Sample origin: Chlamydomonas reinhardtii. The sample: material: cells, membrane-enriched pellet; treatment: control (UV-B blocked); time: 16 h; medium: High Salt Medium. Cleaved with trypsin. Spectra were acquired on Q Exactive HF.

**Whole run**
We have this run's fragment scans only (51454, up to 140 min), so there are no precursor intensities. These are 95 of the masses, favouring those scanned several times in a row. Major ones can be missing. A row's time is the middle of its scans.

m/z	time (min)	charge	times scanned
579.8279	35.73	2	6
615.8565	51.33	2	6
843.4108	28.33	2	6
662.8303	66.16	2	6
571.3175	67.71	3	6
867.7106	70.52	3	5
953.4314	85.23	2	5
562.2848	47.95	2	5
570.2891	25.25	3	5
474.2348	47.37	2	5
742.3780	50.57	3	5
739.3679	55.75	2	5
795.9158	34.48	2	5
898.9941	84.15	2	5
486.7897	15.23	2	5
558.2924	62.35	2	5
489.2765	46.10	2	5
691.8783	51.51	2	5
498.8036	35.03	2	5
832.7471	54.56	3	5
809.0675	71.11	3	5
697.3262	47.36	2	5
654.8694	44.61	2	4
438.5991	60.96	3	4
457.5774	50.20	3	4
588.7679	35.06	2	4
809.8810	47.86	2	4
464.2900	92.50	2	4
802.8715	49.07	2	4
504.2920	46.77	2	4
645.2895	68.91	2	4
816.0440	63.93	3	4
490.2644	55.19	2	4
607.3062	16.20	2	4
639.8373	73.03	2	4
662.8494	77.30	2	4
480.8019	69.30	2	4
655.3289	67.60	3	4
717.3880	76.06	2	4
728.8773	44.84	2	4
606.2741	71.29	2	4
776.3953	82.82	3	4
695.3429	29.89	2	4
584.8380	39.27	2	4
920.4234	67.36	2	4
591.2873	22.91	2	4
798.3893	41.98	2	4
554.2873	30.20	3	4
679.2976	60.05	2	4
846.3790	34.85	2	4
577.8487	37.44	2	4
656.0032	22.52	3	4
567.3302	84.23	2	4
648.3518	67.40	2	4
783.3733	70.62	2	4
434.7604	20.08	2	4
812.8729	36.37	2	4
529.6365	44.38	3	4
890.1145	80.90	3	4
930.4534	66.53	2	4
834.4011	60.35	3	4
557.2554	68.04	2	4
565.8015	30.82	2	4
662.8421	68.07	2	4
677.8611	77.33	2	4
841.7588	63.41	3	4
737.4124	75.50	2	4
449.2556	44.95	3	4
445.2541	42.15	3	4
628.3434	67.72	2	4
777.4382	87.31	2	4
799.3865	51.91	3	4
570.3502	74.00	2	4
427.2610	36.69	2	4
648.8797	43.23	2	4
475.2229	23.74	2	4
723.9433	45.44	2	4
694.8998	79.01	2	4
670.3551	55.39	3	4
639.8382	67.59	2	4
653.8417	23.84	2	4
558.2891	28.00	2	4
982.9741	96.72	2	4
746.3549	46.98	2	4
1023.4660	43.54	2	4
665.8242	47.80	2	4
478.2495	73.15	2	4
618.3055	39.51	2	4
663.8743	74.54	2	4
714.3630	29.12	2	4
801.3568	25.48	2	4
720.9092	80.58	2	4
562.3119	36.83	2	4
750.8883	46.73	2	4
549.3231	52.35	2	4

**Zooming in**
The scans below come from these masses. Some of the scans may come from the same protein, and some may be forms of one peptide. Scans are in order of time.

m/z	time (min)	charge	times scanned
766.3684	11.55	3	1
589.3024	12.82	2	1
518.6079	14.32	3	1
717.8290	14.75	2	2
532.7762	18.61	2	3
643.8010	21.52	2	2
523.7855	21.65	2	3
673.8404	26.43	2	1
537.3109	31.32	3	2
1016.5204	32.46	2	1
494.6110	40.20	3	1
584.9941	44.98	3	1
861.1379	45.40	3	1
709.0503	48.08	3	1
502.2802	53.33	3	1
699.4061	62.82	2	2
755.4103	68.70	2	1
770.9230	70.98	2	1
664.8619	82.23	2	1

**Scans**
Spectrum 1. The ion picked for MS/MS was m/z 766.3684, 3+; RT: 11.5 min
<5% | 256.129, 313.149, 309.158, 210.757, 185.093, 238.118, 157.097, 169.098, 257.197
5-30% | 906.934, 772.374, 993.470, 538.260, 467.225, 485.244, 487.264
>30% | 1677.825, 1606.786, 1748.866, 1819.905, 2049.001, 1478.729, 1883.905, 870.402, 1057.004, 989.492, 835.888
Matched peaks: y(5) at 487.264; y(17) 2+ at 835.888; y(19) 2+ at 906.934; y(20) at 1883.905; y(23) 2+ at 1057.004; b(2) at 185.093; b(3) at 256.129; b(4) at 313.149; b(6) at 485.244; y(7)-H2O at 772.374; y(15)-CH4SO at 1478.729; y(17)-CH4SO at 1606.786; y(18)-CH4SO at 1677.825; y(19)-CH4SO at 1748.866; y(20)-CH4SO at 1819.905; y(23)-CH4SO at 2049.001; b(3)-H2O at 238.118; b(6)-H2O at 467.225; b(7)-H2O at 538.260; a(2) at 157.097
Call: SPAGTAAAGAPASSPEPSM[Oxidation]RPGTGR
Probability: 0.90

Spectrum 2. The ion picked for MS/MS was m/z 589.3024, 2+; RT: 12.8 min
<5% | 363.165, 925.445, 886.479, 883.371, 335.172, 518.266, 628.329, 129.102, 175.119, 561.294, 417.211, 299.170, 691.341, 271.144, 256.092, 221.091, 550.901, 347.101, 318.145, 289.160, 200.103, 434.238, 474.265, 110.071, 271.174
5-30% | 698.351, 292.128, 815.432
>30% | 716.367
Matched peaks: y(1) at 175.119; y(6) at 518.266; y(8) at 716.367; y(9) at 815.432; y(10) at 886.479; b(2) at 221.091; b(3) at 292.128; b(4) at 363.165; y(8)-H2O at 698.351; a(4) at 335.172; GAA internal at 200.103; GAAV internal at 299.170
Call: YGAAVPTGGATGR
Probability: 0.99

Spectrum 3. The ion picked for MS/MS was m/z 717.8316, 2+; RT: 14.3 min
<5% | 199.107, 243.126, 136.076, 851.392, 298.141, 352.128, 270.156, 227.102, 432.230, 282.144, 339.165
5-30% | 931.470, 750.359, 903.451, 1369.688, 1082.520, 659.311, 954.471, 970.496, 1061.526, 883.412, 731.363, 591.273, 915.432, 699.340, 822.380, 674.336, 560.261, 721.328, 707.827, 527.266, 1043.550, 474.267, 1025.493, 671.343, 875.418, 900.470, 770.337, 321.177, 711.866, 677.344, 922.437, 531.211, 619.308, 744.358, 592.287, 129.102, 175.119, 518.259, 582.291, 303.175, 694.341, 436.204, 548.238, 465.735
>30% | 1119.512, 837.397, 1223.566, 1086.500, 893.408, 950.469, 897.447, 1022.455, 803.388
Matched peaks: y(1) at 175.119; y(5) at 592.287; y(6) at 721.328; y(7) at 822.380; y(8) at 893.408; y(9) at 1022.455; y(10) at 1119.512; y(10) 2+ at 560.261; b(3)-H2O at 298.141
Call: DVTPEATEAVC[Carbamidomethyl]SR
Probability: 0.99
Probable second peptide in the scan: GSDRDKPTTLQLSGGSIDSSK (3+, m/z 717.03): y(3) at 321.177; y(4) at 436.204; b(6) at 659.311; y(8) at 750.359; y(9) at 837.397

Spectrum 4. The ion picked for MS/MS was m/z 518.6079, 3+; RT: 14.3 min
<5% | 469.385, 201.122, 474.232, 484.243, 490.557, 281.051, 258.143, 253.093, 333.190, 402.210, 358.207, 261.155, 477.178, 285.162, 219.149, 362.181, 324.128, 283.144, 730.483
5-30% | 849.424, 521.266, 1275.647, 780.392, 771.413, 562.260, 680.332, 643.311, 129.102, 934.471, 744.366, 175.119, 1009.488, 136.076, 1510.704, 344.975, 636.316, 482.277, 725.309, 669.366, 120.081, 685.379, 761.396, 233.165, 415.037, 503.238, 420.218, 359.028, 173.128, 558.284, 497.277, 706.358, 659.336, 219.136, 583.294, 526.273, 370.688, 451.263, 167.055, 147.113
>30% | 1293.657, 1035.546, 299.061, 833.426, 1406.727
Matched peaks: y(1) at 175.119; y(3) at 333.190; y(4) at 420.218; y(5) at 521.266; y(9) at 1009.488; y(10) 2+ at 583.294; y(11) at 1293.657; y(12) at 1406.727; b(2) at 261.155; b(6) at 771.413; b(7) at 934.471; y(4)-H2O at 402.210; y(11)-H2O at 1275.647; a(2) at 233.165; imm F at 120.081; imm Y at 136.076
Call: FIQRPEYVTSGTR
Probability: 0.99

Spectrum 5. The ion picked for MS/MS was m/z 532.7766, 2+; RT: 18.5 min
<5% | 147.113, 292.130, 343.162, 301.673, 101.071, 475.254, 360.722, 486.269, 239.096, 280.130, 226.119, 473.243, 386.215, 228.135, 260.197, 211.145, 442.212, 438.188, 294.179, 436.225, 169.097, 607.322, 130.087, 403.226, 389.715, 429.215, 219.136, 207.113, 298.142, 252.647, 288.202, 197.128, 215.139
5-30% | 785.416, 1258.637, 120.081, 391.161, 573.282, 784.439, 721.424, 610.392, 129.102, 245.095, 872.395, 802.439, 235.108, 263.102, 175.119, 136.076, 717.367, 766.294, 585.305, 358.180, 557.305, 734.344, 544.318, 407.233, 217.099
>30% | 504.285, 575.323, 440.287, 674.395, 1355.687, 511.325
Matched peaks: y(1) at 147.113; y(2) at 260.197; y(3) at 407.233; y(4) at 504.285; y(4) 2+ at 252.647; y(5) at 575.323; y(6) at 674.395; b(2) at 263.102; b(3) at 391.161; y(1)-H2O at 129.102; y(1)-NH3 at 130.087; y(4)-CH4SO at 440.287; y(5)-CH4SO at 511.325; y(6)-CH4SO at 610.392; y(7)-NH3 at 785.416; b(2)-H2O at 245.095; a(2) at 235.108; AP internal at 169.097; QV internal at 228.135; DQV internal at 343.162; PM[Oxidation]L internal at 358.180; APM[Oxidation]L internal at 429.215; imm Q at 101.071; imm F at 120.081
Call: FDQVAPM[Oxidation]LK
Probability: 0.99

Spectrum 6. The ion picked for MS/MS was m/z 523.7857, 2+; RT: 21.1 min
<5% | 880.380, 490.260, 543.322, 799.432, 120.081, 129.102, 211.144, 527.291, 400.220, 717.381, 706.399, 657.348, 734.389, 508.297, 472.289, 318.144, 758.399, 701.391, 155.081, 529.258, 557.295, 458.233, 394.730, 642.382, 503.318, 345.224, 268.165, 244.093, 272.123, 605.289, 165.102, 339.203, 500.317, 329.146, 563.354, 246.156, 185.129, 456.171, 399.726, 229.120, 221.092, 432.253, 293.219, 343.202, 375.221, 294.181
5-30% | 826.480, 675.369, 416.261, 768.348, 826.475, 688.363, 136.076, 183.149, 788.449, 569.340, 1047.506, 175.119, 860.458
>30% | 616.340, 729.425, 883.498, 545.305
Matched peaks: y(1) at 175.119; y(2) at 246.156; y(3) at 345.224; y(4) at 416.261; y(5) at 545.305; y(6) at 616.340; y(7) at 729.425; y(8) at 826.480; y(9) at 883.498; b(2) at 221.092; b(3) at 318.144; y(5)-H2O at 527.291; GP internal at 155.081; PL-CO internal at 183.149; LA internal at 185.129; PL internal at 211.144; GPL internal at 268.165; AEA internal at 272.123; GPLA internal at 339.203; imm Y at 136.076
Call: YGPLAEAVAR
Probability: 0.99

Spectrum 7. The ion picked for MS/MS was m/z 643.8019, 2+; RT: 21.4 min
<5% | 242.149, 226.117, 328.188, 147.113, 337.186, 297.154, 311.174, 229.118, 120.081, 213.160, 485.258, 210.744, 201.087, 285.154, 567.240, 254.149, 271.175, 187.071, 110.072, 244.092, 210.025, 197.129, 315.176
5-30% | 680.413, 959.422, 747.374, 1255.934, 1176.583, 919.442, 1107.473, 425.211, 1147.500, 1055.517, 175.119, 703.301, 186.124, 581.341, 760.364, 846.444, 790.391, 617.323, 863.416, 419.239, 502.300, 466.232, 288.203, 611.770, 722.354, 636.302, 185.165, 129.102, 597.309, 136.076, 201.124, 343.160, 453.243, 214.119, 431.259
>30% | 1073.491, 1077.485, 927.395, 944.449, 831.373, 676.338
Matched peaks: y(1) at 175.119; y(3) at 425.211; y(5) at 703.301; y(6) at 831.373; y(7) at 944.449; y(8) at 1073.491; b(2) at 214.119; b(3) at 343.160; b(6) at 747.374; a(2) at 186.124; imm Y at 136.076
Call: NVELQYDSYR
Probability: 0.99

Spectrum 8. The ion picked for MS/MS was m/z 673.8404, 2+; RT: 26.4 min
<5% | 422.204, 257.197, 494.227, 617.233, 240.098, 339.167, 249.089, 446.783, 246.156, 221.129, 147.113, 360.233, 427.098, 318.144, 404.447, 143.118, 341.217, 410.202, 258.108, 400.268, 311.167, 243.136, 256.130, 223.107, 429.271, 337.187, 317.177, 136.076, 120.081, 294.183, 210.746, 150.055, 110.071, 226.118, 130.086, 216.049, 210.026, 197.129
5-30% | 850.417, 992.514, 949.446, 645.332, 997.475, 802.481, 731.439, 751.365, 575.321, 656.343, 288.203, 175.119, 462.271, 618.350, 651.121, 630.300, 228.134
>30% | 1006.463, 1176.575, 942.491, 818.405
Matched peaks: y(1) at 175.119; y(2) at 246.156; y(5) at 575.321; y(7) at 818.405; y(8) at 949.446; y(9) at 1006.463; y(11) at 1176.575; b(3) at 228.134; b(4) at 341.217; a(2) at 143.118; EL internal at 243.136
Call: VAGLGMNESELAR
Probability: 0.99

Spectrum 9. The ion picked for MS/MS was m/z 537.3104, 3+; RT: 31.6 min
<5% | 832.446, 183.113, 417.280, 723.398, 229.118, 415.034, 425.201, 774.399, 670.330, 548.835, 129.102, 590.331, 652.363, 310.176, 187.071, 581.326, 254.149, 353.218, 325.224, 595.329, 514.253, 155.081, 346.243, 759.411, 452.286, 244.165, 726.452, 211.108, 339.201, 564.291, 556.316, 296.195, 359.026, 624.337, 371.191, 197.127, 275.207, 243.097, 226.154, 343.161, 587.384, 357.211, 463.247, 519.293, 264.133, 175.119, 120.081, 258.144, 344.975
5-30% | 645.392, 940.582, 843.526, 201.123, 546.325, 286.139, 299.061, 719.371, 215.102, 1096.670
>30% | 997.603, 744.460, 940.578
Matched peaks: y(2) at 275.207; y(3) at 346.243; y(4) at 417.280; y(5) at 546.325; y(6) at 645.392; y(7) at 744.460; y(8) at 843.526; y(9) at 940.582; y(10) at 997.603; y(11) at 1096.670; y(11) 2+ at 548.835; b(2) at 229.118; b(5) at 514.253; b(7) at 670.330; y(1)-H2O at 129.102; y(7)-H2O at 726.452; b(2)-H2O at 211.108; b(3)-H2O at 310.176; b(4)-H2O at 425.201; b(15)-H2O 2+ at 723.398; a(2) at 201.123; GP internal at 155.081; DA internal at 187.071; PV internal at 197.127; VD internal at 215.102; VGP internal at 254.149; VDA internal at 286.139; PVV internal at 296.195; DAVG internal at 343.161; VGPV internal at 353.218; VEAA internal at 371.191
Call: EVVDAVGPVVVEAAKK
Probability: 0.99

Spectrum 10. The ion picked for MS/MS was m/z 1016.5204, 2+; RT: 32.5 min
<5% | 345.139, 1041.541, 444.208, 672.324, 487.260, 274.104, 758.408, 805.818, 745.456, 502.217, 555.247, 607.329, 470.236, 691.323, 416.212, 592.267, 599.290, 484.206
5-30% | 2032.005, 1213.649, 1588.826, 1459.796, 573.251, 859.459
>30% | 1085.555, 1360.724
Matched peaks: y(4) at 487.260; y(7) at 758.408; y(8) at 859.459; y(10) at 1085.555; y(11) at 1213.649; y(11) 2+ at 607.329; y(12) at 1360.724; y(13) at 1459.796; y(14) at 1588.826; b(3) at 274.104; b(4) at 345.139; b(5) at 444.208; b(6) at 573.251; b(7) at 672.324; y(4)-NH3 at 470.236; a(5) at 416.212
Call: ASDAVEVFKPETGLTPTNR
Probability: 0.99

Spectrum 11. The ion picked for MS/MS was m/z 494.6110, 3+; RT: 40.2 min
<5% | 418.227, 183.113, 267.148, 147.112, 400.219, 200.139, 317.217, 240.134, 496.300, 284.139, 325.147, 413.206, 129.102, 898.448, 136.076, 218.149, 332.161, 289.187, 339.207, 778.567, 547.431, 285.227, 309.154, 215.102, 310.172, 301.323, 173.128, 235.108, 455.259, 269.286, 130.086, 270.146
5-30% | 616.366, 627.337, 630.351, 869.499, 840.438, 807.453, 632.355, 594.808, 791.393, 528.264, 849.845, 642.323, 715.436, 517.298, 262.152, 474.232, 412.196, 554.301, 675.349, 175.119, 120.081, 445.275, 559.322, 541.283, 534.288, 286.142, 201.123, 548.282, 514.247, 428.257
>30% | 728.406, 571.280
Against scan 9, the neutral mass is about 128.10 Da lighter. The peaks in common include that scan's b(5). Moved by the same mass: that scan's y(2) to 147.112 (y(1) here), y(3) to 218.149 (y(2) here), y(4) to 289.187 (y(3) here), y(5) to 418.227 (y(4) here), y(6) to 517.298 (y(5) here).
Matched peaks: y(1) at 147.112; y(2) at 218.149; y(3) at 289.187; y(4) at 418.227; y(5) at 517.298; y(6) at 616.366; y(7) at 715.436; y(9) at 869.499; b(5) at 514.247; y(1)-H2O at 129.102; y(1)-NH3 at 130.086; y(2)-H2O at 200.139; y(4)-H2O at 400.219; b(3)-H2O at 310.172; a(2) at 201.123
Call: EVVDAVGPVVVEAAK
Probability: 0.99

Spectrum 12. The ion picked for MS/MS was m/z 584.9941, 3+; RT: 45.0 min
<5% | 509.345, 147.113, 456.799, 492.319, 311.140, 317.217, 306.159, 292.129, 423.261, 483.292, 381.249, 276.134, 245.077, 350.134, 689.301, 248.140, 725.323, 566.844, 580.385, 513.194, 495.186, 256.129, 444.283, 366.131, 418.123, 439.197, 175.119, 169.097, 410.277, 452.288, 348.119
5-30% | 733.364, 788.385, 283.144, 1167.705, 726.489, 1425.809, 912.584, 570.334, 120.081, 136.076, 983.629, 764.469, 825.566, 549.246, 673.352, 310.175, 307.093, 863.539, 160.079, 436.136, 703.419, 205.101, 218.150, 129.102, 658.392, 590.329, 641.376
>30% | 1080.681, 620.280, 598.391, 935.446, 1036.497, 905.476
Matched peaks: y(1) at 147.113; y(2) at 218.150; y(3) at 317.217; y(6) at 598.391; y(7) at 726.489; y(8) at 825.566; y(9) at 912.584; y(9) 2+ at 456.799; y(10) at 983.629; y(10) 2+ at 492.319; y(11) at 1080.681; y(12) at 1167.705; b(2) at 311.140; b(3) at 439.197; y(1)-H2O at 129.102; y(14)-NH3 at 1425.809; a(2) at 283.144; PA internal at 169.097; QF-CO internal at 248.140; SPA internal at 256.129; QF internal at 276.134; YQ internal at 292.129; PAIV internal at 381.249; KPAI internal at 410.277; PAIVA internal at 452.288; PASVK internal at 483.292; imm F at 120.081; imm Y at 136.076
Call: FYQFSPASVKPAIVAK
Probability: 0.99

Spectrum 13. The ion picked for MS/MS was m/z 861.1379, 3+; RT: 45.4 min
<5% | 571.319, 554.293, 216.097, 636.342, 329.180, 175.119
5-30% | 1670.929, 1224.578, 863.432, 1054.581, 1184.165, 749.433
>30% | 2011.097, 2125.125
Matched peaks: y(1) at 175.119; y(15) at 1670.929; y(18) at 2011.097; y(19) at 2125.125; b(2) at 216.097; b(3) at 329.180; b(5) at 571.319; b(5)-NH3 at 554.293
Call: SQLKNPQDIEAQTTALQIASLRR
Probability: 0.90

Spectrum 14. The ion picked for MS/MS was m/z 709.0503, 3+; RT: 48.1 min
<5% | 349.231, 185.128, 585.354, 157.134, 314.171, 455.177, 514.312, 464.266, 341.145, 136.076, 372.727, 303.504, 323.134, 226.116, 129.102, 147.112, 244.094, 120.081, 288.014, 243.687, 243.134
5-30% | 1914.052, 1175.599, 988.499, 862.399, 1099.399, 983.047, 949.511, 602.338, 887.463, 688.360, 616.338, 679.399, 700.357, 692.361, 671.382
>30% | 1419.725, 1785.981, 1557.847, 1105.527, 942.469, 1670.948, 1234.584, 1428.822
Matched peaks: y(12) 2+ at 679.399; y(13) at 1428.822; y(14) at 1557.847; y(15) at 1670.948; y(16) at 1785.981; y(17) at 1914.052; y(4)-NH3 at 514.312; y(5)-NH3 at 585.354; y(6)-H2O 2+ at 349.231; b(3)-NH3 at 323.134; PQ internal at 226.116; IE internal at 243.134; QD internal at 244.094; PQD internal at 341.145
Call: NPQDIEAQTTALQIASLRR
Probability: 0.90
Probable second peptide in the scan: ALEYYYQALER (2+, m/z 709.85): b(2) at 185.128; b(3) at 314.171; y(5) at 616.338; y(7) at 942.469; y(8) at 1105.527

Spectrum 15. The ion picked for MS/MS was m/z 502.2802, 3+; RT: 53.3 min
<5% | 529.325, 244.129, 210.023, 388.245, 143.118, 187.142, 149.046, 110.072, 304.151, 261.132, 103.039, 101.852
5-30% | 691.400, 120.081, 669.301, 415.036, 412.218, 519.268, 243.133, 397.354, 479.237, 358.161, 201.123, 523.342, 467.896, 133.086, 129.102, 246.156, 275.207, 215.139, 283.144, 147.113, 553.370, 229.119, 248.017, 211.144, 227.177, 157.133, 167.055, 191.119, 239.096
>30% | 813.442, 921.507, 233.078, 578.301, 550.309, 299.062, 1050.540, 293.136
Matched peaks: y(1) at 147.113; y(2) at 275.207; y(4) at 519.268; y(8) at 921.507; y(9) at 1050.540; b(2) at 227.177; y(1)-H2O at 129.102; EVE internal at 358.161; imm F at 120.081
Call: LLEVEFAALEDKK
Probability: 0.98

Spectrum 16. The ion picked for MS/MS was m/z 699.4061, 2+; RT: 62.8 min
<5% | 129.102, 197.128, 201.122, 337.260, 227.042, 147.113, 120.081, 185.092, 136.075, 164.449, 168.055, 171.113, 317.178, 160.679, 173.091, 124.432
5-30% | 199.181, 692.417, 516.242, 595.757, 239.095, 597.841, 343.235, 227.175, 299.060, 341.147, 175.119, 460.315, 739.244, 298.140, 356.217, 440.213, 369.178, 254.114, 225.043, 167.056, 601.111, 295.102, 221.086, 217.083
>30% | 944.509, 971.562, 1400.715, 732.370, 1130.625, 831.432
Matched peaks: y(1) at 147.113; y(3) at 343.235; y(9) at 971.562; b(2) at 227.175; b(3) at 356.217; y(1)-H2O at 129.102; a(2) at 199.181; EAP internal at 298.140; EAPA internal at 369.178; imm F at 120.081
Call: IIEAPAEFALPVK
Probability: 0.90

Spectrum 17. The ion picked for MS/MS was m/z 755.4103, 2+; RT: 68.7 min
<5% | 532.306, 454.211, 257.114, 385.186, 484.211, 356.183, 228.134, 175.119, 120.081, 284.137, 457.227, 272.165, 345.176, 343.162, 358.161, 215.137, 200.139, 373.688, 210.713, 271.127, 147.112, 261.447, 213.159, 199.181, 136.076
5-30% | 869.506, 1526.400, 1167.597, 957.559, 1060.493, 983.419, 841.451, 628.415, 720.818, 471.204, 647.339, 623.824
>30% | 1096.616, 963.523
Matched peaks: y(1) at 147.112; y(9) at 869.506; b(2) at 257.114; b(3) at 356.183; b(4) at 471.204; y(2)-H2O at 200.139; y(3)-NH3 at 272.165
Call: [Formyl]-EVVDAVGPVVVEAAK
Probability: 0.40

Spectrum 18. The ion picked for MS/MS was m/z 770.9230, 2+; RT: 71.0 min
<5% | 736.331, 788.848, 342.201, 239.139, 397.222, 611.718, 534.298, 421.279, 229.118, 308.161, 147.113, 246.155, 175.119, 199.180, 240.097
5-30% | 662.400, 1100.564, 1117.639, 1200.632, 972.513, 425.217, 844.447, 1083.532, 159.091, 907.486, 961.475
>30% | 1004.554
Matched peaks: y(1) at 175.119; y(2) at 246.155; y(7) at 844.447; y(8) at 972.513; y(9) at 1100.564; b(2) at 229.118; b(3) at 342.201; y(9)-NH3 at 1083.532; b(8)-NH3 at 907.486
Call: LDIVQQLNEIEAR
Probability: 0.99

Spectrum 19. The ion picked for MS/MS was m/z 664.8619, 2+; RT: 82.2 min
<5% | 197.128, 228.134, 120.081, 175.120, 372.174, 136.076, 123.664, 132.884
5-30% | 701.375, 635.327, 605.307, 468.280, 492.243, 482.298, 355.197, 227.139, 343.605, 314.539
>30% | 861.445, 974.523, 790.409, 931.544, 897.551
Matched peaks: y(1) at 175.120; y(4) at 492.243; y(7) at 790.409; y(8) at 861.445; y(9) at 974.523; b(2) at 227.139; b(3) at 355.197; b(4) at 468.280; VQ internal at 228.134
Call: [Formyl]-VVQLANALETSR
Probability: 0.85

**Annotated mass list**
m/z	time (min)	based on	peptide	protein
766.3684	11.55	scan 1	SPAGTAAAGAPASSPEPSM[Oxidation]RPGTGR	EF-hand domain-containing protein (A0A2K3DYQ5)
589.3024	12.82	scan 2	YGAAVPTGGATGR	SRCR domain-containing protein (A0A2K3D963)
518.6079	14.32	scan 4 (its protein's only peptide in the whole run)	FIQRPEYVTSGTR	Elongation factor Tu, chloroplastic (A0A2K3DWB3) (rests on one peptide)
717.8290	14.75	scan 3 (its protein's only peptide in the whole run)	DVTPEATEAVC[Carbamidomethyl]SR	molybdopterin molybdotransferase (A8J236) (rests on one peptide)
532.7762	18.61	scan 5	FDQVAPM[Oxidation]LK	Eukaryotic translation initiation factor 3 subunit K (A8JHW7)
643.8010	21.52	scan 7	NVELQYDSYR	Uncharacterized protein (A8J4X1)
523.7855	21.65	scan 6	YGPLAEAVAR	Rhodanese domain-containing protein (A8JGM1)
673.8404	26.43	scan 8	VAGLGMNESELAR	Methyltransferase type 11 domain-containing protein (A0A2K3DPB0)
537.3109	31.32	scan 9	EVVDAVGPVVVEAAKK	Rhodanese domain-containing protein (A8JGM1)
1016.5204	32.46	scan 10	ASDAVEVFKPETGLTPTNR	risp
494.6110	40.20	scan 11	EVVDAVGPVVVEAAK	Rhodanese domain-containing protein (A8JGM1)
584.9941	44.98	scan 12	FYQFSPASVKPAIVAK	Eukaryotic translation initiation factor 3 subunit K (A8JHW7)
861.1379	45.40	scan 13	SQLKNPQDIEAQTTALQIASLRR	Rhodanese domain-containing protein (A8JGM1)
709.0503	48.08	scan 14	NPQDIEAQTTALQIASLRR	Rhodanese domain-containing protein (A8JGM1)
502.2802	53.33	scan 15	LLEVEFAALEDKK	Rhodanese domain-containing protein (A8JGM1)
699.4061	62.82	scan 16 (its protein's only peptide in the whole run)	IIEAPAEFALPVK	SH2 domain-containing protein (A0A2K3D274) (rests on one peptide)
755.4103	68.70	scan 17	[Formyl]-EVVDAVGPVVVEAAK (only a guess)	Rhodanese domain-containing protein (A8JGM1), if the peptide is right
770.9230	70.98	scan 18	LDIVQQLNEIEAR	Uncharacterized protein (A0A2K3D060)
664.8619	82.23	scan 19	[Formyl]-VVQLANALETSR	Eukaryotic translation initiation factor 3 subunit K (A8JHW7)

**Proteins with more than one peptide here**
- Scans 5, 12 and 19: 3 peptides of Eukaryotic translation initiation factor 3 subunit K (CHLRE_12g515650v5, A8JHW7). These scans cover residues 43-58, 93-104 and 205-213 of its 219 residues.
- Scans 6, 9, 11, 13, 14 and 15: 6 peptides of Rhodanese domain-containing protein (CHLRE_12g497300v5, A8JGM1). These scans cover residues 102-117, 258-270, 273-295 and 308-317 of its 378 residues. Scan 17 may belong here too.